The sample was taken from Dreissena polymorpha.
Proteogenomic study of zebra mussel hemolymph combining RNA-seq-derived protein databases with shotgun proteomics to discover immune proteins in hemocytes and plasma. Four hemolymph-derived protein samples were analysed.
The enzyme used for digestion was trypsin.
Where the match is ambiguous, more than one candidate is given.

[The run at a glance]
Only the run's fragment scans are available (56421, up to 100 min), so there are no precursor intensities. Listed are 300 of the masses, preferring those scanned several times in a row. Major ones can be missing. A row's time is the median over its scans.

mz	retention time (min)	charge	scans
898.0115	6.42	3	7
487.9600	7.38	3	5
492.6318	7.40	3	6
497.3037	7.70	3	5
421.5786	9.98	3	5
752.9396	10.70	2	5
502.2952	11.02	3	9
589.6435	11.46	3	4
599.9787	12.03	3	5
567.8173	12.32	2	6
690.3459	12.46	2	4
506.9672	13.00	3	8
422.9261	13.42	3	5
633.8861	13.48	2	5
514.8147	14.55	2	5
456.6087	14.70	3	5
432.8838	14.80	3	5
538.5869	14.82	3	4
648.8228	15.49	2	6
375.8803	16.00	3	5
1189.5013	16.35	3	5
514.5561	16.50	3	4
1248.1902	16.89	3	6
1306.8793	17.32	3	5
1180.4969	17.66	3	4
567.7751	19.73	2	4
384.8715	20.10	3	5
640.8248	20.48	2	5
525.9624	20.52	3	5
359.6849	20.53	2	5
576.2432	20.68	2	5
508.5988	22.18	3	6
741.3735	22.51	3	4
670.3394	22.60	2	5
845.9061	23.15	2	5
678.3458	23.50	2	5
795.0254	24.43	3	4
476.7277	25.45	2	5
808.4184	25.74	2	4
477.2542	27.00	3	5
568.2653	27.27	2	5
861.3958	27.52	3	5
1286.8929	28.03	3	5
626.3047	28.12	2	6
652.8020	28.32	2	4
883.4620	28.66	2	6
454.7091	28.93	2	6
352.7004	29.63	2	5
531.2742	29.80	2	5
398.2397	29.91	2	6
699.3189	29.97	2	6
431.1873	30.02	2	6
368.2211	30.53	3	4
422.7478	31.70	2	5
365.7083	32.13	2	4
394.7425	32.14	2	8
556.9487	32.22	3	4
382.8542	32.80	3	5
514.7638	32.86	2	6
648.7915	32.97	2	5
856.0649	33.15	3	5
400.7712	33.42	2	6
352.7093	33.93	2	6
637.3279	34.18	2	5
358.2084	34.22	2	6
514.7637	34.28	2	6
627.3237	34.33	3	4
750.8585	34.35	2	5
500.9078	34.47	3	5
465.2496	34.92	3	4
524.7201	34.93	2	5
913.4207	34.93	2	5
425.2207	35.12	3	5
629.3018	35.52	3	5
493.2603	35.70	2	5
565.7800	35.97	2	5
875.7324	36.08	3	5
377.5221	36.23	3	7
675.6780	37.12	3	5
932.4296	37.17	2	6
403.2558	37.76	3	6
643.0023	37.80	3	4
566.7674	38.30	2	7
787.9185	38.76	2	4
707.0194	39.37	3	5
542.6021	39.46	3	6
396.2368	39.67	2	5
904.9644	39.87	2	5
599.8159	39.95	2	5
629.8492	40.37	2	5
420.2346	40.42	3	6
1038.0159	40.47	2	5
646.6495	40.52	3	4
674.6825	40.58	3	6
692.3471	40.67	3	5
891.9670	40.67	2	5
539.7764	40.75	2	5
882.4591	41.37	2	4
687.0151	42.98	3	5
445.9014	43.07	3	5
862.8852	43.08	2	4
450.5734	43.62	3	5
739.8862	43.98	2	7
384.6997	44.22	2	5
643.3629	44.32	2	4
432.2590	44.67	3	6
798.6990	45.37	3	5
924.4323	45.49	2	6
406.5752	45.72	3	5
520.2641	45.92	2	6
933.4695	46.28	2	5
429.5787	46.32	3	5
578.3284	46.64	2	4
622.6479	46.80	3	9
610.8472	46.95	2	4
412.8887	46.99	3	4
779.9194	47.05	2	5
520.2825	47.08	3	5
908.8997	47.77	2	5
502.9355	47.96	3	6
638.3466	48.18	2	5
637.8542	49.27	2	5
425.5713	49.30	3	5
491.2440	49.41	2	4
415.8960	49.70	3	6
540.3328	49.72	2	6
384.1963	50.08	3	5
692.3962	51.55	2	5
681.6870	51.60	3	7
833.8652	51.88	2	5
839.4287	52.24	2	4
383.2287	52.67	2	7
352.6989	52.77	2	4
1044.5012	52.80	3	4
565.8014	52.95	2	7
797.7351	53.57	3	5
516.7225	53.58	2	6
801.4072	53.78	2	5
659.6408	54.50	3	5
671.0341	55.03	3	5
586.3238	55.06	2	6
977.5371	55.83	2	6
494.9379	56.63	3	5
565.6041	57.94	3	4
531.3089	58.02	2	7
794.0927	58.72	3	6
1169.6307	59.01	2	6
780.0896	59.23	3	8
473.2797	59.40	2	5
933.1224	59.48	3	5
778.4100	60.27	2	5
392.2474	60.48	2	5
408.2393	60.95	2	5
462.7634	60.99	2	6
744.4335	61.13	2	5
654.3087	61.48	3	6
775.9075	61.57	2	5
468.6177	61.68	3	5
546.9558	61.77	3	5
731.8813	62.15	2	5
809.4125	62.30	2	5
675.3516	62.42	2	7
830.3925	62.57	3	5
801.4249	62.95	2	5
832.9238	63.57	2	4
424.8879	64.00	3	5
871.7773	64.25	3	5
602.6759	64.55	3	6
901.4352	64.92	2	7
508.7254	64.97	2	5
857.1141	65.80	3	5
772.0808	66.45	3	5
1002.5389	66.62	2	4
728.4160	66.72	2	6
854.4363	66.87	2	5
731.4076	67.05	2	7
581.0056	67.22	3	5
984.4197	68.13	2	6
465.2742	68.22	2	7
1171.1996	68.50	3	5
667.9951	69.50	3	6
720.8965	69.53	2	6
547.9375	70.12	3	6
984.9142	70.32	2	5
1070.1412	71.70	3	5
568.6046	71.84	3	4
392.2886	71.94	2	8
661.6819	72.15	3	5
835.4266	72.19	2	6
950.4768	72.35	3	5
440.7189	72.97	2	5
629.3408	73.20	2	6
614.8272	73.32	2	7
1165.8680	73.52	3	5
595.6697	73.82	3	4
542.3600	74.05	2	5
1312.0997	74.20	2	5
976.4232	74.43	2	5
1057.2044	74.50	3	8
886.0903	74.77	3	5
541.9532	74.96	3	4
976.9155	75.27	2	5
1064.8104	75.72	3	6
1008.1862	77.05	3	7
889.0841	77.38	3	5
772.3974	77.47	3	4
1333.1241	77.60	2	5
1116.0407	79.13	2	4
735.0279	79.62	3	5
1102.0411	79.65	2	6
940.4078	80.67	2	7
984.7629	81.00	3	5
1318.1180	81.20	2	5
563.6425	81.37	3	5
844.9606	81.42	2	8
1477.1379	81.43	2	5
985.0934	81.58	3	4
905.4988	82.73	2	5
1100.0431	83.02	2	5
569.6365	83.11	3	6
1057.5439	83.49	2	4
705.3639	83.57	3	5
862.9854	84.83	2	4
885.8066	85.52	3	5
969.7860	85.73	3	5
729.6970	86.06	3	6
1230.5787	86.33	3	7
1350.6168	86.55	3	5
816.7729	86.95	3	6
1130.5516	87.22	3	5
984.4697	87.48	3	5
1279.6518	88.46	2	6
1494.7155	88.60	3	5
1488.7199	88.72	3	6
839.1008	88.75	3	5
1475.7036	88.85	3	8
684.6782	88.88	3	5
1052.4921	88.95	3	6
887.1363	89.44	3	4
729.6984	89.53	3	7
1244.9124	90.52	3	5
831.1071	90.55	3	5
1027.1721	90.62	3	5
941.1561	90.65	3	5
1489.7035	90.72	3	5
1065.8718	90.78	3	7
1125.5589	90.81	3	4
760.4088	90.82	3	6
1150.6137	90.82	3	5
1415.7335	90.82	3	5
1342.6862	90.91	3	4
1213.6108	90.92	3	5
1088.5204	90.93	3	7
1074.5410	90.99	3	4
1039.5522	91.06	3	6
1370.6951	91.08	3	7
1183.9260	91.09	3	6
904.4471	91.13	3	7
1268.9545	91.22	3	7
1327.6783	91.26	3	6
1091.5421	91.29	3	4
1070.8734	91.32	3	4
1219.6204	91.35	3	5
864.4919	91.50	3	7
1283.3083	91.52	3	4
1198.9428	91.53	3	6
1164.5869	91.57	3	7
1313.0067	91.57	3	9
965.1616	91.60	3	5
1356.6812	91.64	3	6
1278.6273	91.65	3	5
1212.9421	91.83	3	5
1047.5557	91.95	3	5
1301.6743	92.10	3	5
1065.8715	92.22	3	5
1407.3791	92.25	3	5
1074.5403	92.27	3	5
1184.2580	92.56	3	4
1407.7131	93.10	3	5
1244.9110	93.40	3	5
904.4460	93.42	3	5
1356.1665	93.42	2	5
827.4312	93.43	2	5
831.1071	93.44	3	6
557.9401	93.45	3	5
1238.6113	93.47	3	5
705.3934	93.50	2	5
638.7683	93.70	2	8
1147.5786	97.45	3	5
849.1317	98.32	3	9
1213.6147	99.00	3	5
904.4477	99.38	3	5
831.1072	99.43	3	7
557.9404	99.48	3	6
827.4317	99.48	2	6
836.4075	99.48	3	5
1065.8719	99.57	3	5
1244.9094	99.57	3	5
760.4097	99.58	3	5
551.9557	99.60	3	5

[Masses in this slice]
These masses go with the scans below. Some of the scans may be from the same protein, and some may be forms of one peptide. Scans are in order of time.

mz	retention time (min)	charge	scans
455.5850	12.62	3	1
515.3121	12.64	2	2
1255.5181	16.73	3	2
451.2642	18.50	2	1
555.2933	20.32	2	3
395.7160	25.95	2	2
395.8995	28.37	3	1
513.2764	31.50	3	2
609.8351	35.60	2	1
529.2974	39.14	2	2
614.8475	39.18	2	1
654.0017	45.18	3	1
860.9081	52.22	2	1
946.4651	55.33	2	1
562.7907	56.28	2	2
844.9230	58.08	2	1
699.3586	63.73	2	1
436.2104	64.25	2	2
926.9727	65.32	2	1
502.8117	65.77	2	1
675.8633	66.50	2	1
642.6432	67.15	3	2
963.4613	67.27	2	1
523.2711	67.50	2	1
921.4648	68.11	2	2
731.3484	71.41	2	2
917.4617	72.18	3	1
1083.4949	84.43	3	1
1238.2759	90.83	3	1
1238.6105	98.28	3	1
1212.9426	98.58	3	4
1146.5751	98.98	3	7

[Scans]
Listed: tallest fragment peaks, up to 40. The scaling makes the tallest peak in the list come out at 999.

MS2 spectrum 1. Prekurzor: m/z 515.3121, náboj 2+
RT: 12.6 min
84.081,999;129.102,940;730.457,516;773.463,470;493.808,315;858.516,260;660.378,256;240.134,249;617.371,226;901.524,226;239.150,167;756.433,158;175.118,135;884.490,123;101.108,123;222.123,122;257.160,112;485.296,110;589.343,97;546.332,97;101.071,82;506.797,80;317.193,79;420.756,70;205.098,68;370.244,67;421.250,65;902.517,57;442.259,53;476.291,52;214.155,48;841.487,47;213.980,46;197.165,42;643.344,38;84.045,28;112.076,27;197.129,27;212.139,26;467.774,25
Identified fragments:
y1 +R	175.118
y3 +AA	317.193
y5 +TK[Carbamyl]	589.343
y6 +A	660.378
y7 +L	773.463
y8 +Q	901.524
b2 +KQ	257.160
b3 +L	370.244
y6-NH3	643.344
y7-NH3	756.433
y8-NH3	884.490
y8-H2O^2	442.259
b2-H2O	239.150
b2-NH3	240.134
b4-H2O^2	212.139
a1	101.108
precursor-NH3^2	506.797
imm(Q-NH3)	84.045
imm(K-NH3)	84.081
imm(Q)	101.071
Peptide matches:
  KQLATK[Carbamyl]AAR	0.85
  something unlisted	0.15
From: Histone H3 (DPMN_003385, A0A9D4IEX5)

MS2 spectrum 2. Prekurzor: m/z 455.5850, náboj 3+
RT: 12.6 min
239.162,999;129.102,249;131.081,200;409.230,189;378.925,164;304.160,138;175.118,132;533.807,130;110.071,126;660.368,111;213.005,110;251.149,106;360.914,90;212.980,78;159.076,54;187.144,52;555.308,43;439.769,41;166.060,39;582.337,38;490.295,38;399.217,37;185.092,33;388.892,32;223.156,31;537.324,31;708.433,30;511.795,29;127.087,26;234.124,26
Identified fragments:
y1 +R	175.118
y3 +PH	409.230
y4 +K	537.324
y8^2	439.769
y9^2 +T	490.295
y10^2 +S	533.807
y11^2 +P	582.337
imm(H)	110.071
Peptide matches:
  [Carbamyl]-SAPSTGGVKKPHR	0.45
  SAPSTGGVK[Carbamyl]KPHR	0.30
  something unlisted	0.25
From: a variant or close relative of Histone H3 (DPMN_003385, A0A9D4IEX5), if the peptide is right

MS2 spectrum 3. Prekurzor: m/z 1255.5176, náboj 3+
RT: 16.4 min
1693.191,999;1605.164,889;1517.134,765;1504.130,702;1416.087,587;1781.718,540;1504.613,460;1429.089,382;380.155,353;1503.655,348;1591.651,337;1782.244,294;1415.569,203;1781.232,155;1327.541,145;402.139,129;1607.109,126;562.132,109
Identified fragments: nothing assigned
Peptide matches: no peptide assigned

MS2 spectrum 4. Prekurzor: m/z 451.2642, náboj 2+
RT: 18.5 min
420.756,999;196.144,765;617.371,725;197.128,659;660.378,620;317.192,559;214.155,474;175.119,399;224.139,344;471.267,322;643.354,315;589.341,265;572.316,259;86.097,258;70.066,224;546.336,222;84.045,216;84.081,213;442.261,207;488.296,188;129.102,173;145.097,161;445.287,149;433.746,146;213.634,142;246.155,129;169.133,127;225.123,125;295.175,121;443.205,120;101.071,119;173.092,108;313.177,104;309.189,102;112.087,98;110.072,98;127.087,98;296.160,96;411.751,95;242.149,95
Against scan 1, the neutral mass is about 128.10 Da lighter. Recurring here: that scan's y1, y3, y5 and y6. Moved by the same mass: that scan's b3 to 242.149 (b2 here).
Identified fragments:
y1 +R	175.119
y2 +A	246.155
y3 +A	317.192
y4 +K[Carbamyl]	488.296
y5 +T	589.341
y5^2	295.175
y6 +A	660.378
b2 +QL	242.149
y4-NH3	471.267
y5-NH3	572.316
y6-NH3	643.354
b2-H2O	224.139
b2-NH3	225.123
b3-NH3	296.160
a1	101.071
a2	214.155
precursor-H2O^2	442.261
int AT-CO	145.097
int AT	173.092
imm(Q-NH3)	84.045
imm(L/I)	86.097
imm(R-NH3)	112.087
Peptide matches:
  QLATK[Carbamyl]AAR	0.90
From: Histone H3 (DPMN_003385, A0A9D4IEX5)

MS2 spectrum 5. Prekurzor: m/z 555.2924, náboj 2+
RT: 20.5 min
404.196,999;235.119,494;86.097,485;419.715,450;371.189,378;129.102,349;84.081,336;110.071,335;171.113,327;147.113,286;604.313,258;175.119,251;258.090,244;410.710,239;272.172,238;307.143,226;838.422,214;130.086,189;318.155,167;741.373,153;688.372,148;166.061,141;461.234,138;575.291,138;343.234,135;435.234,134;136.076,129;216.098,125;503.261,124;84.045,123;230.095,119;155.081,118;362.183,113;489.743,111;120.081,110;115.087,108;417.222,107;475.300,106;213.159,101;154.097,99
Identified fragments:
y1 +K	147.113
y2 +C[Carbamidomethyl]	307.143
y3 +P	404.196
y4 +V	503.261
y5 +T	604.313
y6 +H	741.373
y6^2	371.189
y7 +P	838.422
y7^2	419.715
b2 +IG	171.113
y1-H2O	129.102
y1-NH3	130.086
y6-H2O^2	362.183
y7-H2O^2	410.710
y8-H2O^2	461.234
y9-H2O^2	489.743
b7-H2O	688.372
int PC[Carbamidomethyl]-CO	230.095
int PH	235.119
int PC[Carbamidomethyl]	258.090
int PHTV	435.234
imm(K-NH3)	84.081
imm(L/I)	86.097
imm(H)	110.071
Peptide matches:
  IGTPHTVPC[Carbamidomethyl]K	0.99
From: Small ribosomal subunit protein uS5 (DPMN_029942, A0A9D4RFX4)

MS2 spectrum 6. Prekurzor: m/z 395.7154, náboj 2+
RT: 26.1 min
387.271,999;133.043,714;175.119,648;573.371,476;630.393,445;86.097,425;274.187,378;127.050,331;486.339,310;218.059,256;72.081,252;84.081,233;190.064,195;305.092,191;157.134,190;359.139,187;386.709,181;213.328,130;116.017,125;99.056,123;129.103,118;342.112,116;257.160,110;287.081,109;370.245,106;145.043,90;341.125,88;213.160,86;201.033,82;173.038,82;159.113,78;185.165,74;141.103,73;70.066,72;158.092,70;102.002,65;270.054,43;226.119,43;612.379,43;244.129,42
Identified fragments:
y1 +R	175.119
y2 +V	274.187
y3 +L	387.271
y4 +V	486.339
y5 +S	573.371
y6 +G	630.393
b2 +C[Carbamidomethyl]G	218.059
b3 +S	305.092
y1-NH3	158.092
y2-NH3	257.160
y3-NH3	370.245
y6-H2O	612.379
b3-H2O	287.081
a1	133.043
a2	190.064
precursor-H2O^2	386.709
int VL-CO	185.165
int VL	213.160
int GSV-H2O	226.119
int GSV	244.129
imm(V)	72.081
imm(L/I)	86.097
Peptide matches:
  C[Carbamidomethyl]GSVLVR	0.99
From: Small ribosomal subunit protein uS5 (DPMN_029942, A0A9D4RFX4)

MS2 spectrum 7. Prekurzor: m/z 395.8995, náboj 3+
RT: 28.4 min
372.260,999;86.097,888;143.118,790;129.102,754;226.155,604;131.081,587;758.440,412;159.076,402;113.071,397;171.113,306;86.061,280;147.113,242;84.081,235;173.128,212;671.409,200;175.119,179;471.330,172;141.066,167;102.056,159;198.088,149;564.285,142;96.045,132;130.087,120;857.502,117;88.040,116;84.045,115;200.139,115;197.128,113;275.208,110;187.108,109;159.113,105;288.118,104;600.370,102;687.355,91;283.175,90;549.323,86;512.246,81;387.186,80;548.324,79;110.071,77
Identified fragments:
y1 +K	147.113
y2 +K	275.208
y3 +P	372.260
y4 +V	471.330
y5 +E	600.370
y6 +A	671.409
y7 +S	758.440
y8 +V	857.502
b2 +GT	159.076
y1-H2O	129.102
y1-NH3	130.087
b2-H2O	141.066
b3-H2O	198.088
a2	131.081
int GI-CO	143.118
int VS-CO	159.113
int GI	171.113
int VS	187.108
int VP	197.128
int PK	226.155
int SAE	288.118
int VSAE	387.186
imm(E-H2O)	84.045
imm(K-NH3)	84.081
imm(L/I)	86.097
imm(E)	102.056
Peptide matches:
  GTGIVSAEVPKK	0.99
From: Small ribosomal subunit protein uS5 (DPMN_029942, A0A9D4RFX4)

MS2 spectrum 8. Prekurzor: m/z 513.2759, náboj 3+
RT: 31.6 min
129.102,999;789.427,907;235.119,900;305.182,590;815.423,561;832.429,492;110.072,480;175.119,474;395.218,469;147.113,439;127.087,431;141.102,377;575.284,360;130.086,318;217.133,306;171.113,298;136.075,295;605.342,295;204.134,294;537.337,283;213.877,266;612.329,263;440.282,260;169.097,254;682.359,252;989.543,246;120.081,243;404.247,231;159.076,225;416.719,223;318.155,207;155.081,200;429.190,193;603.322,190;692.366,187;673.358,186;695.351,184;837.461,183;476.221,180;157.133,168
Identified fragments: nothing assigned
Peptide matches: unassigned

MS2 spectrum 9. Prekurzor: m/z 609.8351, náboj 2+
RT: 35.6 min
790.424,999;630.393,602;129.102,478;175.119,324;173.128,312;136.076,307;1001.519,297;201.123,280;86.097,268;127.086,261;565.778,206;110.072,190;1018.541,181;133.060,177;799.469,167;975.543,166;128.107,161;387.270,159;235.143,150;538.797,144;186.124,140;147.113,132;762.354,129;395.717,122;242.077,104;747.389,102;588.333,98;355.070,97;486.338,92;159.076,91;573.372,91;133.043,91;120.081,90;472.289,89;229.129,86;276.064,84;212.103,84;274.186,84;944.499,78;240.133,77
Relative to scan 6, this peptide measures about 428.24 Da heavier. Recurring here: that scan's y1, y2, y3, y4, y5 and y6.
Identified fragments:
y1 +R	175.119
y2 +V	274.186
y3 +L	387.270
y4 +V	486.338
y5 +S	573.372
y6 +G	630.393
y7 +C[Carbamidomethyl]	790.424
y7^2	395.717
y9 +GK[Carbamyl]	1018.541
b2 +VT	201.123
y8-NH3	944.499
y9-NH3	1001.519
b3-H2O	240.133
a2	173.128
int TG	159.076
int GK[Carbamyl]	229.129
imm(L/I)	86.097
imm(C(cam))	133.043
Peptide matches:
  VTGK[Carbamyl]C[Carbamidomethyl]GSVLVR	0.90
From: Small ribosomal subunit protein uS5 (DPMN_029942, A0A9D4RFX4)

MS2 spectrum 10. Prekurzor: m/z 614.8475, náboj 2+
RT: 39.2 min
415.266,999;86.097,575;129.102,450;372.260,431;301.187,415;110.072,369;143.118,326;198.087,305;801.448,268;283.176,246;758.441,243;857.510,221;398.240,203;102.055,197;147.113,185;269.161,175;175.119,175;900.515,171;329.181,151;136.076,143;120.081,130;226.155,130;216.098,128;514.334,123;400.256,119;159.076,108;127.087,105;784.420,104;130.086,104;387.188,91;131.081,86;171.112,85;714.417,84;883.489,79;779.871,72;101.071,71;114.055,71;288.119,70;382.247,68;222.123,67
Against scan 7, the neutral mass is about 43.00 Da heavier. Recurring here: scan 7's b2 and y1. Shifted by that mass: that scan's y3 to 415.266, y4 to 514.334, y6 to 714.417, y7 to 801.448, y8 to 900.515.
Identified fragments:
y1 +K	147.113
y3 +PK[Carbamyl]	415.266
y4 +V	514.334
y6 +AE	714.417
y7 +S	801.448
y8 +V	900.515
b2 +GT	159.076
b3 +G	216.098
b4 +I	329.181
y1-H2O	129.102
y1-NH3	130.086
y2-NH3	301.187
y3-NH3	398.240
y7-NH3	784.420
y8-NH3	883.489
b3-H2O	198.087
a2	131.081
int GI-CO	143.118
int GI	171.112
int PK[Carbamyl]	269.161
int SAE	288.119
int VSAE	387.188
imm(L/I)	86.097
imm(E)	102.055
Peptide matches:
  GTGIVSAEVPK[Carbamyl]K	0.90
From: Small ribosomal subunit protein uS5 (DPMN_029942, A0A9D4RFX4)

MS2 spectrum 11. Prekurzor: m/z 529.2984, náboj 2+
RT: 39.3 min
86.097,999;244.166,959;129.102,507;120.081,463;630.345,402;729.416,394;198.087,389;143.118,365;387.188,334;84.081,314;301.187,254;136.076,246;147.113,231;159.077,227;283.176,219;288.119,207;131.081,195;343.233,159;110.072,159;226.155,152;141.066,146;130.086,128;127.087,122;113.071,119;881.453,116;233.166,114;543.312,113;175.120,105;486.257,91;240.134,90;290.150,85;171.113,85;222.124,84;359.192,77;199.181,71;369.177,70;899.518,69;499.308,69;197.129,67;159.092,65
Compared with scan 7, this peptide measures about 128.09 Da lighter. Shared peaks include scan 7's b2 and y1. Moved by the same mass: that scan's y3 to 244.166 (y2 here), y4 to 343.233 (y3 here), y6 to 543.312 (y5 here), y7 to 630.345 (y6 here), y8 to 729.416 (y7 here).
Identified fragments:
y1 +K	147.113
y2 +P	244.166
y3 +V	343.233
y5 +AE	543.312
y6 +S	630.345
y7 +V	729.416
y9 +GI	899.518
b2 +GT	159.077
y1-H2O	129.102
y1-NH3	130.086
y2-H2O	226.155
b2-H2O	141.066
b3-H2O	198.087
a2	131.081
int GI-CO	143.118
int GI	171.113
int VP	197.129
int SAE	288.119
int VSAE	387.188
imm(K-NH3)	84.081
imm(L/I)	86.097
Peptide matches:
  GTGIVSAEVPK	0.99
From: Small ribosomal subunit protein uS5 (DPMN_029942, A0A9D4RFX4)

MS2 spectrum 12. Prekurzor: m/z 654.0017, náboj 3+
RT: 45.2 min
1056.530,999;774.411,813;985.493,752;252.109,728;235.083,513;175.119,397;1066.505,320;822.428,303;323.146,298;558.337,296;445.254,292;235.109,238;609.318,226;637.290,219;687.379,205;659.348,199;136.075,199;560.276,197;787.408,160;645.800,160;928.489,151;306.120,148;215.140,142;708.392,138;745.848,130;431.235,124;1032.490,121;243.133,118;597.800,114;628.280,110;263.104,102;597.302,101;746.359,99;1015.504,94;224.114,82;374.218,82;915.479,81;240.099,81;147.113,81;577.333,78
Identified fragments:
y1 +R	175.119
y13^2	745.848
y16^2 +LLL	915.479
b2 +EL	243.133
y5-NH3	609.318
a2	215.140
imm(Y)	136.075
Peptide matches:
  ELLLPSATEEYSKGEHR selected as M+1	0.45
  something unlisted	0.55
From: Thioredoxin domain-containing protein (DPMN_100214, A0A9D4LFH3), if the peptide is right

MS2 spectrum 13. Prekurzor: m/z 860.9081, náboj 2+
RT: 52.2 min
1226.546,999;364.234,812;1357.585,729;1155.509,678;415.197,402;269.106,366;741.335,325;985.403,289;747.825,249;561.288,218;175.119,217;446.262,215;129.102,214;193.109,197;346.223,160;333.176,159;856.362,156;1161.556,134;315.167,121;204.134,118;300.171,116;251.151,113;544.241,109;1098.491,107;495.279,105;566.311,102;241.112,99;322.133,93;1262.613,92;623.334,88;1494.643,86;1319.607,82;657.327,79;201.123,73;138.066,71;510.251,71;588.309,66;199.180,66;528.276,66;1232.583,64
Identified fragments:
y1 +R	175.119
y6	741.335
y7 +D	856.362
y8 +E	985.403
y9 +I	1098.491
y10 +G	1155.509
y11 +A	1226.546
y12 +M	1357.585
y13 +H	1494.643
y13^2	747.825
b3 +LLH	364.234
b4 +M	495.279
b5 +A	566.311
b6 +G	623.334
b3-H2O	346.223
a2	199.180
int HM-CO	241.112
int LH	251.151
int HM	269.106
Peptide matches:
  LLHMAGIEDC[Carbamidomethyl]YTAAR	0.99
From: Small ribosomal subunit protein uS5 (DPMN_029942, A0A9D4RFX4)

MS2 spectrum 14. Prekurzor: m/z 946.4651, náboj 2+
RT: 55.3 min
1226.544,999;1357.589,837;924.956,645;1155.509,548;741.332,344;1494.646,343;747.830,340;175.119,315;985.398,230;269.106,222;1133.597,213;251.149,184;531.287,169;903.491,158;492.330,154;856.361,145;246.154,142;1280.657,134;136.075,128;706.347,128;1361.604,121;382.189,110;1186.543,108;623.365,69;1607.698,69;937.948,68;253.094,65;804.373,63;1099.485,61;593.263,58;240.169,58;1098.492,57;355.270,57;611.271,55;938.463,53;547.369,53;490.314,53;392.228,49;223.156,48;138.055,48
Relative to scan 13, this peptide measures about 171.11 Da heavier. Shared peaks include that scan's y7, y8, y9, y10, y11, y12, y13 and y13^2.
Identified fragments:
y1 +R	175.119
y2 +A	246.154
y6	741.332
y7 +D	856.361
y8 +E	985.398
y9 +I	1098.492
y10 +G	1155.509
y11 +A	1226.544
y12 +M	1357.589
y13 +H	1494.646
y13^2	747.830
y14^2 +L	804.373
b10-H2O	1133.597
precursor-NH3^2	937.948
int LH-CO	223.156
int LH	251.149
int HM	269.106
int LHM	382.189
imm(Y)	136.075
Peptide matches:
  K[Carbamyl]LLHMAGIEDC[Carbamidomethyl]YTAAR	0.80
  [Carbamyl]-KLLHMAGIEDC[Carbamidomethyl]YTAAR	0.10
From: Small ribosomal subunit protein uS5 (DPMN_029942, A0A9D4RFX4)

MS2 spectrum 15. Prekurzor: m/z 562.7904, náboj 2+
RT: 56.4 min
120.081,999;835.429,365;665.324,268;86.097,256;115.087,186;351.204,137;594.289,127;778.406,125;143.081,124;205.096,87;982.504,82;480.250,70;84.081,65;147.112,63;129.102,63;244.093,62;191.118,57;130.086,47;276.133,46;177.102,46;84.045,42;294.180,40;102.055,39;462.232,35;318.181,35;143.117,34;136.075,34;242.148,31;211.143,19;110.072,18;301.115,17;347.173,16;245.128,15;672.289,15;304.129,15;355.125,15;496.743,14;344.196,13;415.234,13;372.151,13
Identified fragments:
y1 +K	147.112
y2 +F	294.180
y3 +G	351.204
y4 +E	480.250
y5 +N	594.289
y6 +A	665.324
y7 +L	778.406
y8 +G	835.429
y9 +F	982.504
b2 +AA	143.081
b4 +FG	347.173
y1-H2O	129.102
y1-NH3	130.086
y4-H2O	462.232
a2	115.087
int FG-CO	177.102
int FG	205.096
int GLA	242.148
int NE	244.093
int AFG	276.133
int NEG	301.115
int FGL	318.181
int ANEG	372.151
imm(E-H2O)	84.045
imm(K-NH3)	84.081
imm(L/I)	86.097
imm(E)	102.055
imm(F)	120.081
Peptide matches:
  AAFGLANEGFK	0.99
From: FAD-dependent oxidoreductase 2 FAD-binding domain-containing protein (DPMN_021443, A0A9D4S9Y9)

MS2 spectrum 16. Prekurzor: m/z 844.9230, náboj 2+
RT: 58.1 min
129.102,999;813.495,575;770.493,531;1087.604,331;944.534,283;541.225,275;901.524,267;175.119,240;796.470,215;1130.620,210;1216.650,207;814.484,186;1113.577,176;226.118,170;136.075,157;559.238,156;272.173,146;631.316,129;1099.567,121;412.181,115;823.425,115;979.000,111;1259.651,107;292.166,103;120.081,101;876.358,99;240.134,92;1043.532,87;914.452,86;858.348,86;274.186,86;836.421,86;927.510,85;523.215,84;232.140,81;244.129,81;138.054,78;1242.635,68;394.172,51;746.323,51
Identified fragments:
y1 +R	175.119
y2 +G	232.140
y7	813.495
y8 +M	944.534
y9 +W	1130.620
y10 +E	1259.651
b5	559.238
b7 +WM	876.358
y7-NH3	796.470
y8-NH3	927.510
y9-NH3	1113.577
y10-NH3	1242.635
b4-H2O	412.181
b5-H2O	541.225
b7-H2O	858.348
precursor-NH3^2	836.421
Peptide matches:
  EGDKEWMPVTK[Carbamyl]LGR	0.35
  something unlisted	0.65
From: Small ribosomal subunit protein uS5 (DPMN_029942, A0A9D4RFX4), if the peptide is right

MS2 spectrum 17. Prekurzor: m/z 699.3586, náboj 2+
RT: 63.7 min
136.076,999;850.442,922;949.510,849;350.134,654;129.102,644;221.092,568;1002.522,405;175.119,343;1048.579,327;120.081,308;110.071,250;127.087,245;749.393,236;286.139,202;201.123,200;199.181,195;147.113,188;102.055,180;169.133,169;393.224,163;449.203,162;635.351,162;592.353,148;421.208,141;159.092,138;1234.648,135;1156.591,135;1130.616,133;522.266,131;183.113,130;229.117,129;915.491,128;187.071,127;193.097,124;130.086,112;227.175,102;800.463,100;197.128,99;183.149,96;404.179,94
Identified fragments:
y1 +R	175.119
y3 +FA	393.224
y4 +E	522.266
y5 +L	635.351
y6 +N	749.393
y7 +T	850.442
y8 +V	949.510
y9 +V	1048.579
y11 +GE	1234.648
b2 +YG	221.092
b3 +E	350.134
b4 +V	449.203
a2	193.097
a4	421.208
int VT-H2O	183.113
int GE	187.071
int VT	201.123
int EV	229.117
int GEV	286.139
imm(E)	102.055
imm(F)	120.081
imm(Y)	136.076
Peptide matches:
  YGEVVTNLEFAR	0.99
From: Caprin-1 dimerization domain-containing protein (DPMN_009859, A0A9D4N0E9)

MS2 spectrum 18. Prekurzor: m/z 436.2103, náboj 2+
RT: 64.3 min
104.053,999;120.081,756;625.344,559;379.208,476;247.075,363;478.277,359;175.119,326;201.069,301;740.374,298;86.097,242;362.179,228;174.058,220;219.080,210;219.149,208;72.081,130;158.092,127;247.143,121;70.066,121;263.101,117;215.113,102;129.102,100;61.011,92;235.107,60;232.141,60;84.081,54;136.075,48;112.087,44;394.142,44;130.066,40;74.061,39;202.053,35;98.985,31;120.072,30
Identified fragments:
y1 +R	175.119
y2 +G	232.141
y3 +F	379.208
y4 +V	478.277
y5 +F	625.344
y6 +D	740.374
b2 +MD	247.075
b3 +F	394.142
y1-NH3	158.092
y2-NH3	215.113
y3-NH3	362.179
a2	219.080
int FV-CO	219.149
int DF-CO	235.107
int FV	247.143
int DF	263.101
imm(V)	72.081
imm(M)	104.053
imm(R-NH3)	112.087
imm(F)	120.081
Peptide matches:
  MDFVFGR	0.99
From: UBA domain-containing protein (DPMN_011026, A0A9D4MZT0)

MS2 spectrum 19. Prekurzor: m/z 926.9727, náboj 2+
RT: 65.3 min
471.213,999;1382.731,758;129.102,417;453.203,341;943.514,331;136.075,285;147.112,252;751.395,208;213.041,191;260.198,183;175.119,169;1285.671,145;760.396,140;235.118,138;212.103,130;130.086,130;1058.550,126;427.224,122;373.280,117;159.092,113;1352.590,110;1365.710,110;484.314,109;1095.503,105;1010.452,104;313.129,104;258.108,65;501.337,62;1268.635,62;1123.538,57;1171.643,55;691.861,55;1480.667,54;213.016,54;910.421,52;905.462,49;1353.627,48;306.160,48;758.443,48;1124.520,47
Identified fragments:
y1 +K	147.112
y2 +L	260.198
y3 +L	373.280
y4 +Q	501.337
y7 +GAE	758.443
y9 +GQ	943.514
y10 +D	1058.550
y11 +I	1171.643
y12 +N	1285.671
y13 +P	1382.731
y13^2	691.861
y14^2 +H	760.396
b3 +WFH	471.213
b7	910.421
b9 +GQ	1095.503
b12 +GAE	1352.590
b13 +Q	1480.667
y1-H2O	129.102
y1-NH3	130.086
y4-NH3	484.314
y12-NH3	1268.635
y13-NH3	1365.710
y14-H2O^2	751.395
b3-H2O	453.203
a2	306.160
int PN	212.103
int HP	235.118
int EQ	258.108
imm(W)	159.092
Peptide matches:
  WFHPNIDGQGAEQLLK	0.99
From: protein-tyrosine-phosphatase (DPMN_168457, A0A9D4F5L8)

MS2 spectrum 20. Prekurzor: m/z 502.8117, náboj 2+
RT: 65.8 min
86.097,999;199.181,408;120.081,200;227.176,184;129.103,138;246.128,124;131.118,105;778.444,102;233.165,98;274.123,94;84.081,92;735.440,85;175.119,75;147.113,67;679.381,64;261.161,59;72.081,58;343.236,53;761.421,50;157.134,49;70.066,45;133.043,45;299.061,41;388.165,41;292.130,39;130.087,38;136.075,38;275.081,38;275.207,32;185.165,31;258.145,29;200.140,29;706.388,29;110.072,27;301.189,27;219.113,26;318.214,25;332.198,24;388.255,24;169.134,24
Identified fragments:
y1 +K	147.113
y3 +LQ	388.255
y6 +SGF	679.381
y7 +V	778.444
b2 +LL	227.176
y1-H2O	129.103
y1-NH3	130.087
y2-NH3	258.145
y7-NH3	761.421
a2	199.181
int FL-CO	233.165
int FL	261.161
int SGF	292.130
imm(V)	72.081
imm(K-NH3)	84.081
imm(L/I)	86.097
imm(F)	120.081
Peptide matches:
  LLVSGFLQK	0.98
From: ubiquitinyl hydrolase 1 (DPMN_071732, A0A9D4BW01)

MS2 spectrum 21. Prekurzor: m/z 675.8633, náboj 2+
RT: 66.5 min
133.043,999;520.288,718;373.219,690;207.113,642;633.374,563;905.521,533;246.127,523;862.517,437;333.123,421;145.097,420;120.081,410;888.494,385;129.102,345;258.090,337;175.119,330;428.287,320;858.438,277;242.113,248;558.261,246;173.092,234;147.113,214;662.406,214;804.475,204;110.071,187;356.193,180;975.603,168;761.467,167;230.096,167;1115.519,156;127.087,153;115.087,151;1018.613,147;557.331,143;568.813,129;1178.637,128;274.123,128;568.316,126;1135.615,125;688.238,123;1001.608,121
Identified fragments:
y1 +R	175.119
y3 +PT	373.219
y4 +F	520.288
y5 +L	633.374
y6 +K[Carbamyl]	804.475
y7 +T	905.521
y8 +I	1018.613
y9 +C[Carbamidomethyl]	1178.637
b2 +TA	173.092
b3 +C[Carbamidomethyl]	333.123
y3-NH3	356.193
y7-NH3	888.494
a2	145.097
int C[Carbamidomethyl]I-CO	246.127
int C[Carbamidomethyl]I	274.123
imm(F)	120.081
imm(C(cam))	133.043
Peptide matches:
  TAC[Carbamidomethyl]ITK[Carbamyl]LFPTR	0.90
From: FAD-dependent oxidoreductase 2 FAD-binding domain-containing protein (DPMN_021443, A0A9D4S9Y9)

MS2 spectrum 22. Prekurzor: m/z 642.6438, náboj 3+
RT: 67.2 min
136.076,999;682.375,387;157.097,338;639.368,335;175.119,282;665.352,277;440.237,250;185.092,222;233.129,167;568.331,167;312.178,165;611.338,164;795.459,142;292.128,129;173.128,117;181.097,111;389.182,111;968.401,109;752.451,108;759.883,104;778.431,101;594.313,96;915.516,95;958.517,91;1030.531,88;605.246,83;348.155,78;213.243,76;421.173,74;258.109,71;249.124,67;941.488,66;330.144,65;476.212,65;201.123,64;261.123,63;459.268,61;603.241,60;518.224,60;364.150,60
Identified fragments:
y1 +R	175.119
y2 +H	312.178
y3 +Q	440.237
y4 +K[Carbamyl]	611.338
y5 +A	682.375
y6 +L	795.459
y7 +Y	958.517
b2 +SP	185.092
b3 +Y	348.155
b4 +Q	476.212
b8	968.401
y4-NH3	594.313
y5-NH3	665.352
y6-NH3	778.431
y7-NH3	941.488
b3-H2O	330.144
a2	157.097
int PY-CO	233.129
int FT	249.124
int QE	258.109
int PY	261.123
int YQ	292.128
int FTD	364.150
int PYQ	389.182
int YQE	421.173
int PYQE	518.224
imm(Y)	136.076
Peptide matches:
  SPYQEFTDYLAK[Carbamyl]QHR	0.90
From: Small ribosomal subunit protein uS5 (DPMN_029942, A0A9D4RFX4)

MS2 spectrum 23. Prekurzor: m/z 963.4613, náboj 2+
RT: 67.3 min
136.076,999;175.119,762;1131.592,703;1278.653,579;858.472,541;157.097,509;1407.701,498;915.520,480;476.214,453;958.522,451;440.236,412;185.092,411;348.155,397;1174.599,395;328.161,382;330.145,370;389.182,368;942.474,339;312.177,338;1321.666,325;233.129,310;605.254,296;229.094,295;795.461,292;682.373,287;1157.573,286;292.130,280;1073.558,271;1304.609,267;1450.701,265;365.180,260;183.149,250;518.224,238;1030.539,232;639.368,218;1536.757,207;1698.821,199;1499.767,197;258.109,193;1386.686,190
Same neutral mass as scan 22, at another charge and at about the same time. Shared peaks include scan 22's b3, b4, y1, y2, y3, y5, y6 and y7.
Identified fragments:
y1 +R	175.119
y2 +H	312.177
y3 +Q	440.236
y5 +AK[Carbamyl]	682.373
y6 +L	795.461
y7 +Y	958.522
y8 +D	1073.558
y9 +T	1174.599
y10 +F	1321.666
y11 +E	1450.701
b2 +SP	185.092
b3 +Y	348.155
b4 +Q	476.214
b5 +E	605.254
y9-NH3	1157.573
b3-H2O	330.145
a2	157.097
int QE	258.109
int YQ	292.130
int PYQ	389.182
int PYQE	518.224
imm(Y)	136.076
Peptide matches:
  SPYQEFTDYLAK[Carbamyl]QHR	0.90
From: Small ribosomal subunit protein uS5 (DPMN_029942, A0A9D4RFX4)

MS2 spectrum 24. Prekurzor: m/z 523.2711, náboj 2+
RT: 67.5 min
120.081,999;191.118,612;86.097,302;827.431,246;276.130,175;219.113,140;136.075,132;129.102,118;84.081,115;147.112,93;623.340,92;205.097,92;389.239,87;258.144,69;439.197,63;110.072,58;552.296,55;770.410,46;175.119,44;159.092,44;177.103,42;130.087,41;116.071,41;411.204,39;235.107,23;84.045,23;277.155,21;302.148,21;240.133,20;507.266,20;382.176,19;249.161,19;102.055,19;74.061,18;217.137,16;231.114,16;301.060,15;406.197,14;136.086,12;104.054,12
Identified fragments:
y1 +K	147.112
y3 +LE	389.239
y4 +Y	552.296
y5 +A	623.340
y6 +F	770.410
y7 +G	827.431
b2 +AF	219.113
b3 +G	276.130
y1-H2O	129.102
y1-NH3	130.087
y2-H2O	258.144
a2	191.118
int FG-CO	177.103
int FG	205.097
int AY	235.107
int YL-CO	249.161
int YL	277.155
int FAY	382.176
int YLE	406.197
int GFAY	439.197
imm(E-H2O)	84.045
imm(K-NH3)	84.081
imm(L/I)	86.097
imm(E)	102.055
imm(F)	120.081
imm(Y)	136.075
Peptide matches:
  AFGFAYLEK	0.99
From: ubiquitinyl hydrolase 1 (DPMN_071732, A0A9D4BW01)

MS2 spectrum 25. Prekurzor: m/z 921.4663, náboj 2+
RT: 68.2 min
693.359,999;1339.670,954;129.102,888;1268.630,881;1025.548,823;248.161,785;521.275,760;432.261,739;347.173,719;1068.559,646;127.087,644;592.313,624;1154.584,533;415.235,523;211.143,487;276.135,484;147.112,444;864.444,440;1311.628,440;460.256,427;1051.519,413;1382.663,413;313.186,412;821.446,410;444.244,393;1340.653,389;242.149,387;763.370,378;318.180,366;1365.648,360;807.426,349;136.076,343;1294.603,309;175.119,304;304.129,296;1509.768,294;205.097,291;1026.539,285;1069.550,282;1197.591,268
Compared with scan 15, this peptide measures about 717.35 Da heavier. Recurring here: scan 15's b4 and y1. Shifted by that mass: that scan's y3 to 1068.559 (y9 here), y4 to 1197.591 (y10 here), y5 to 1311.628 (y11 here), y6 to 1382.663 (y12 here).
Identified fragments:
y1 +K	147.112
y2 +T	248.161
y4 +C[Carbamidomethyl]I	521.275
y5 +A	592.313
y6 +T	693.359
y9 +GFK[Carbamyl]	1068.559
y10 +E	1197.591
y11 +N	1311.628
y12 +A	1382.663
b4	347.173
b5 +L	460.256
y1-H2O	129.102
y9-NH3	1051.519
y11-NH3	1294.603
y12-NH3	1365.648
a5	432.261
int GLA	242.149
int AFG	276.135
int FGL	318.180
Peptide matches:
  AAFGLANEGFK[Carbamyl]TAC[Carbamidomethyl]ITK	0.60
  something unlisted	0.40
From: FAD-dependent oxidoreductase 2 FAD-binding domain-containing protein (DPMN_021443, A0A9D4S9Y9), if the peptide is right

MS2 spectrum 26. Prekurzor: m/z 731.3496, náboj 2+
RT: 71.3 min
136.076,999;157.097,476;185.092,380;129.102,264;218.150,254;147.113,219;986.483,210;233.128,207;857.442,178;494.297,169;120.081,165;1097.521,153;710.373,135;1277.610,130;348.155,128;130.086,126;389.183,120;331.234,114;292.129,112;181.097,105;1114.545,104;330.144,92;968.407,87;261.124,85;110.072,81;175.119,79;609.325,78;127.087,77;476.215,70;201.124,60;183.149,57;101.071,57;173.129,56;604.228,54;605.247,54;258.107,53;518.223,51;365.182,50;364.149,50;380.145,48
Relative to scan 23, the neutral mass is about 464.22 Da lighter. Recurring here: that scan's b2, b3 and b4. Moved by the same mass: scan 23's y5 to 218.150 (y2 here), y6 to 331.234 (y3 here), y7 to 494.297 (y4 here), y8 to 609.325 (y5 here), y9 to 710.373 (y6 here).
Identified fragments:
y1 +K	147.113
y2 +A	218.150
y3 +L	331.234
y4 +Y	494.297
y5 +D	609.325
y6 +T	710.373
y7 +F	857.442
y8 +E	986.483
y9 +Q	1114.545
y10 +Y	1277.610
b2 +SP	185.092
b3 +Y	348.155
b4 +Q	476.215
b8	968.407
y1-H2O	129.102
y1-NH3	130.086
y2-NH3	201.124
y9-NH3	1097.521
b3-H2O	330.144
a2	157.097
int PY-CO	233.128
int QE	258.107
int PY	261.124
int YQ	292.129
int FTD	364.149
int TDY	380.145
int PYQ	389.183
int PYQE	518.223
imm(Q)	101.071
imm(F)	120.081
imm(Y)	136.076
Peptide matches:
  SPYQEFTDYLAK	0.99
From: Small ribosomal subunit protein uS5 (DPMN_029942, A0A9D4RFX4)

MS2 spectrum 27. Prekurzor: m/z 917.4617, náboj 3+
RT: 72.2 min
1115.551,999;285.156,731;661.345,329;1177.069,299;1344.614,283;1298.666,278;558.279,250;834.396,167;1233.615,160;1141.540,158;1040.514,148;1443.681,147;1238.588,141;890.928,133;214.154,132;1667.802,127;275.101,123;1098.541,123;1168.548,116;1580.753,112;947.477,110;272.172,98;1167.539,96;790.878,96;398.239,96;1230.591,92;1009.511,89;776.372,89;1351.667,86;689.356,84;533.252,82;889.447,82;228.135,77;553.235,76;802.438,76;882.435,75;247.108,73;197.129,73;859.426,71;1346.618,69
Identified fragments:
y2 +PR	272.172
y4 +C[Carbamidomethyl]T	533.252
y5 +K	661.345
y6 +D	776.372
y7 +L	889.447
y9 +PE	1115.551
y9^2	558.279
y10 +D	1230.591
y11 +N	1344.614
y12 +V	1443.681
y13 +H	1580.753
y13^2	790.878
y14 +S	1667.802
y14^2	834.396
y15^2 +L	890.928
y16^2 +L	947.477
y17^2 +W	1040.514
y19^2 +SD	1141.540
y20^2 +A	1177.069
y21^2 +I	1233.615
b3 +GVQ	285.156
b4 +I	398.239
y9-NH3	1098.541
y15-NH3^2	882.435
y20-NH3^2	1168.548
int VQ	228.135
Peptide matches:
  GVQIASDWLLSHVNDPELDKC[Carbamidomethyl]TPR	0.99
From: UBA domain-containing protein (DPMN_011026, A0A9D4MZT0)

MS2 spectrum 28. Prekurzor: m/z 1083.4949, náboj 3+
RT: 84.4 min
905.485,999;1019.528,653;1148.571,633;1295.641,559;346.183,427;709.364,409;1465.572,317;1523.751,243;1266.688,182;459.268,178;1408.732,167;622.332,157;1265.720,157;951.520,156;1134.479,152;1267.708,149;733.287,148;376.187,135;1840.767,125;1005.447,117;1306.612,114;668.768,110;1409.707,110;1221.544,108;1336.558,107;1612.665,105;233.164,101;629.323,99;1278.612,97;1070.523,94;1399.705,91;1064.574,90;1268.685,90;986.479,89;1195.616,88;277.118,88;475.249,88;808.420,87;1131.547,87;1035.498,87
Identified fragments:
y4	346.183
y5 +I	459.268
y6 +Y	622.332
y7 +S	709.364
y8 +V	808.420
y9 +P	905.485
y10 +N	1019.528
y11 +E	1148.571
y12 +F	1295.641
y13 +L	1408.732
y14 +D	1523.751
b5	629.323
b8 +M[Oxidation]ND	1005.447
b9 +E	1134.479
b11 +SD	1336.558
b11^2	668.768
b12 +E	1465.572
b12^2	733.287
b13 +F	1612.665
b15 +LD	1840.767
y11-NH3	1131.547
y12-NH3	1278.612
int EF	277.118
int FLD	376.187
Peptide matches:
  TIREEM[Oxidation]NDESDEFLDLFENPVSYIGGGR	0.99
From: Uncharacterized protein (DPMN_035122, A0A9D4RML5)

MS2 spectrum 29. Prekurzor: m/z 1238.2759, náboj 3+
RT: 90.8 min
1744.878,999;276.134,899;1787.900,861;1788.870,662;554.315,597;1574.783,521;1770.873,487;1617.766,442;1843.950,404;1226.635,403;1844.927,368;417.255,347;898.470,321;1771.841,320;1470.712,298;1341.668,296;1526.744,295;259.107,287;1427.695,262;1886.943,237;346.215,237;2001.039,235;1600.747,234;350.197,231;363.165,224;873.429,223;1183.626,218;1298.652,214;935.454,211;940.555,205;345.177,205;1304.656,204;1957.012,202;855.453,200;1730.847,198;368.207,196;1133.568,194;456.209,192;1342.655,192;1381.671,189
Identified fragments:
y2 +K[Carbamyl]R	346.215
y3 +A	417.255
y4 +H	554.315
y7 +C[Carbamidomethyl]AI	898.470
y10 +TNL	1226.635
y11 +D	1341.668
y12 +E	1470.712
y13 +F	1617.766
y14 +L	1730.847
y15 +G	1787.900
y16 +V	1886.943
b2 +FQ	276.134
b3 +S	363.165
b9	935.454
y13-NH3	1600.747
y15-NH3	1770.873
b2-NH3	259.107
int SSAV	345.177
Peptide matches:
  FQSSAVMALQEASEAYLVGLFEDTNLC[Carbamidomethyl]AIHAK[Carbamyl]R	0.40
  something unlisted	0.60
From: Histone H3 (DPMN_003385, A0A9D4IEX5), if the peptide is right

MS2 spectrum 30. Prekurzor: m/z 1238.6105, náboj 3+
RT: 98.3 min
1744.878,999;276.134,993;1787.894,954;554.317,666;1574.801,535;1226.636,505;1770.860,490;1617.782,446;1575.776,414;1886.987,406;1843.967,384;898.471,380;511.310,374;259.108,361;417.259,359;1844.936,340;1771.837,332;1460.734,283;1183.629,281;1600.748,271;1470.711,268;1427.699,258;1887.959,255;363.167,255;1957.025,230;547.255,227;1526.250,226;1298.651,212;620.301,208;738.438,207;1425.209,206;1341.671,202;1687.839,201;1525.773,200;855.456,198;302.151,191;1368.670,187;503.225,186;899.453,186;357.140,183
Identified fragments:
y4	511.310
y7 +C[Carbamidomethyl]AI	855.456
y10 +TNL	1183.629
y11 +D	1298.651
y12 +E	1427.699
y13 +F	1574.801
y14 +L	1687.839
y15 +G	1744.878
y16 +V	1843.967
y17 +L	1957.025
b2 +FQ	276.134
b3 +S	363.167
b6 +SAV	620.301
b2-NH3	259.108
b5-H2O	503.225
int AVM	302.151
Peptide matches:
  FQSSAVMALQE[Carboxy]ASEAYLVGLFEDTNLC[Carbamidomethyl]AIHAKR	0.20
  FQSSAVMALQEASE[Carboxy]AYLVGLFEDTNLC[Carbamidomethyl]AIHAKR	0.15
  something unlisted	0.65
From: Histone H3 (DPMN_003385, A0A9D4IEX5), if the peptide is right

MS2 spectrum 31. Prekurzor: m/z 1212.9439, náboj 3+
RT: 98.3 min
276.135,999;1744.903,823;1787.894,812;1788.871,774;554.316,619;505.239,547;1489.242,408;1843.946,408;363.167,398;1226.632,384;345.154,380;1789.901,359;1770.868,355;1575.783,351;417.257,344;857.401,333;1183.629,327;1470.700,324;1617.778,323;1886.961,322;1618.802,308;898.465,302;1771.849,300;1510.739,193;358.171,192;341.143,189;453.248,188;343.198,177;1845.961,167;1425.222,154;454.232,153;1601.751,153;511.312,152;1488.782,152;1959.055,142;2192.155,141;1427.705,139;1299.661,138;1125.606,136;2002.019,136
Identified fragments:
y3 +AK[Carbamyl]R	417.257
y4 +H	554.316
y7 +C[Carbamidomethyl]AI	898.465
y9 +NL	1125.606
y10 +T	1226.632
y12 +ED	1470.700
y13 +F	1617.778
y15 +GL	1787.894
y16 +V	1886.961
b2 +FQ	276.135
b3 +S	363.167
b5 +AA	505.239
y15-NH3	1770.868
b3-H2O	345.154
b20-H2O	2002.019
b30-H2O^2	1601.751
int SAAI	343.198
int QSAA	358.171
Peptide matches:
  FQSAAIGALQEASEAYLVGLFEDTNLC[Carbamidomethyl]AIHAK[Carbamyl]R	0.40
  something unlisted	0.60
From: a variant or close relative of Histone H3 (DPMN_003385, A0A9D4IEX5), if the peptide is right

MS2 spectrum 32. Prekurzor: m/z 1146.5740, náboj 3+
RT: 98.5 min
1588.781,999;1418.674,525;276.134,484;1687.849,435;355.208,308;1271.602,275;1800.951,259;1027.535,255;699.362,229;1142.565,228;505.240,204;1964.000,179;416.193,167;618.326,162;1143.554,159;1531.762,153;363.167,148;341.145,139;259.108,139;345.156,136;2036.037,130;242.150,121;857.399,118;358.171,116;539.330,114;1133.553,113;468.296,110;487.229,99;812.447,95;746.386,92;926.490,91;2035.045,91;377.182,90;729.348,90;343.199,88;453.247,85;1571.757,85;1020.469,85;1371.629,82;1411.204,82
Identified fragments:
y3 +HAK	355.208
y4 +I	468.296
y5 +A	539.330
y6 +C[Carbamidomethyl]	699.362
y7 +L	812.447
y8 +N	926.490
y9 +T	1027.535
y10 +D	1142.565
y11 +E	1271.602
y12 +F	1418.674
y13 +L	1531.762
y14 +G	1588.781
y15 +V	1687.849
y17 +YL	1964.000
y18 +A	2035.045
b2 +FQ	276.134
b3 +S	363.167
b5 +AA	505.240
b6 +I	618.326
b8 +GA	746.386
y14-NH3	1571.757
b2-NH3	259.108
b3-H2O	345.156
b4-H2O	416.193
b5-H2O	487.229
int LQ	242.150
int SAAI	343.199
int QSAA	358.171
y18 M+1	2036.037
Peptide matches:
  FQSAAIGALQEASEAYLVGLFEDTNLC[Carbamidomethyl]AIHAK	0.99
From: a variant or close relative of Histone H3 (DPMN_003385, A0A9D4IEX5)

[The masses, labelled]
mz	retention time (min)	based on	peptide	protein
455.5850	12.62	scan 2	[Carbamyl]-SAPSTGGVKKPHR (only a guess)	a variant or close relative of Histone H3 (A0A9D4IEX5), if the peptide is right
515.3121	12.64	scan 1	KQLATK[Carbamyl]AAR	Histone H3 (A0A9D4IEX5)
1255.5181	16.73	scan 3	unknown	-
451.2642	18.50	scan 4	QLATK[Carbamyl]AAR	Histone H3 (A0A9D4IEX5)
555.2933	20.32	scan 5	IGTPHTVPC[Carbamidomethyl]K	Small ribosomal subunit protein uS5 (A0A9D4RFX4)
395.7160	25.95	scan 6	C[Carbamidomethyl]GSVLVR	Small ribosomal subunit protein uS5 (A0A9D4RFX4)
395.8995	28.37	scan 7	GTGIVSAEVPKK	Small ribosomal subunit protein uS5 (A0A9D4RFX4)
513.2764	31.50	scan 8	unknown	-
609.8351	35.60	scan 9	VTGK[Carbamyl]C[Carbamidomethyl]GSVLVR	Small ribosomal subunit protein uS5 (A0A9D4RFX4)
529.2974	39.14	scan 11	GTGIVSAEVPK	Small ribosomal subunit protein uS5 (A0A9D4RFX4)
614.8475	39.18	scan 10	GTGIVSAEVPK[Carbamyl]K	Small ribosomal subunit protein uS5 (A0A9D4RFX4)
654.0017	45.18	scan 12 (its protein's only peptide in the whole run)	ELLLPSATEEYSKGEHR selected as M+1 (only a guess)	Thioredoxin domain-containing protein (A0A9D4LFH3), if the peptide is right (rests on one peptide)
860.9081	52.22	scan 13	LLHMAGIEDC[Carbamidomethyl]YTAAR	Small ribosomal subunit protein uS5 (A0A9D4RFX4)
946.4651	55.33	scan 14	K[Carbamyl]LLHMAGIEDC[Carbamidomethyl]YTAAR (site uncertain)	Small ribosomal subunit protein uS5 (A0A9D4RFX4)
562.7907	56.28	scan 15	AAFGLANEGFK	FAD-dependent oxidoreductase 2 FAD-binding domain-containing protein (A0A9D4S9Y9)
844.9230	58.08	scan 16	EGDKEWMPVTK[Carbamyl]LGR (only a guess)	Small ribosomal subunit protein uS5 (A0A9D4RFX4), if the peptide is right
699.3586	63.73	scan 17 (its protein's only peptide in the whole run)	YGEVVTNLEFAR	Caprin-1 dimerization domain-containing protein (A0A9D4N0E9) (rests on one peptide)
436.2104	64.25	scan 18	MDFVFGR	UBA domain-containing protein (A0A9D4MZT0)
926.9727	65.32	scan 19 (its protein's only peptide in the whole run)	WFHPNIDGQGAEQLLK	protein-tyrosine-phosphatase (A0A9D4F5L8) (rests on one peptide)
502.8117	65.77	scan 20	LLVSGFLQK	ubiquitinyl hydrolase 1 (A0A9D4BW01)
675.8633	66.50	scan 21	TAC[Carbamidomethyl]ITK[Carbamyl]LFPTR	FAD-dependent oxidoreductase 2 FAD-binding domain-containing protein (A0A9D4S9Y9)
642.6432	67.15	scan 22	SPYQEFTDYLAK[Carbamyl]QHR	Small ribosomal subunit protein uS5 (A0A9D4RFX4)
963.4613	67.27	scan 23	SPYQEFTDYLAK[Carbamyl]QHR	Small ribosomal subunit protein uS5 (A0A9D4RFX4)
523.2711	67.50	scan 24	AFGFAYLEK	ubiquitinyl hydrolase 1 (A0A9D4BW01)
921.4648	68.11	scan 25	AAFGLANEGFK[Carbamyl]TAC[Carbamidomethyl]ITK (uncertain)	FAD-dependent oxidoreductase 2 FAD-binding domain-containing protein (A0A9D4S9Y9), if the peptide is right
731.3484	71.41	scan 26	SPYQEFTDYLAK	Small ribosomal subunit protein uS5 (A0A9D4RFX4)
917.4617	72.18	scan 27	GVQIASDWLLSHVNDPELDKC[Carbamidomethyl]TPR	UBA domain-containing protein (A0A9D4MZT0)
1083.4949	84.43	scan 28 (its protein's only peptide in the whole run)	TIREEM[Oxidation]NDESDEFLDLFENPVSYIGGGR	Uncharacterized protein (A0A9D4RML5) (rests on one peptide)
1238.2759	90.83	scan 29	FQSSAVMALQEASEAYLVGLFEDTNLC[Carbamidomethyl]AIHAK[Carbamyl]R (only a guess)	Histone H3 (A0A9D4IEX5), if the peptide is right
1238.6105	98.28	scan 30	FQSSAVMALQE[Carboxy]ASEAYLVGLFEDTNLC[Carbamidomethyl]AIHAKR (only a guess)	Histone H3 (A0A9D4IEX5), if the peptide is right
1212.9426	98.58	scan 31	FQSAAIGALQEASEAYLVGLFEDTNLC[Carbamidomethyl]AIHAK[Carbamyl]R (only a guess)	a variant or close relative of Histone H3 (A0A9D4IEX5), if the peptide is right
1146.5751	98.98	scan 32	FQSAAIGALQEASEAYLVGLFEDTNLC[Carbamidomethyl]AIHAK	a variant or close relative of Histone H3 (A0A9D4IEX5)

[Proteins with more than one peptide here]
- Scans 1, 4 and 32: 3 peptides of Histone H3 (DPMN_003385, A0A9D4IEX5) or of its close relatives. Scans 2, 29, 30 and 31 may belong here too.
- Scans 5, 6, 7, 9, 10, 11, 13, 14, 22, 23 and 26: 9 peptides of Small ribosomal subunit protein uS5 (DPMN_029942, A0A9D4RFX4). These scans cover residues 171-191, 198-224 and 261-275 of its 287 residues. Scan 16 may belong here too.
- Scans 15 and 21: 2 peptides of FAD-dependent oxidoreductase 2 FAD-binding domain-containing protein (DPMN_021443, A0A9D4S9Y9). These scans cover residues 29-50 of its 75 residues. Scan 25 may belong here too.
- Scans 18 and 27: 2 peptides of UBA domain-containing protein (DPMN_011026, A0A9D4MZT0). These scans cover residues 48-71 and 383-389 of its 635 residues.
- Scans 20 and 24: 2 peptides of ubiquitinyl hydrolase 1 (DPMN_071732, A0A9D4BW01). These scans cover residues 83-91 and 165-173 of its 259 residues.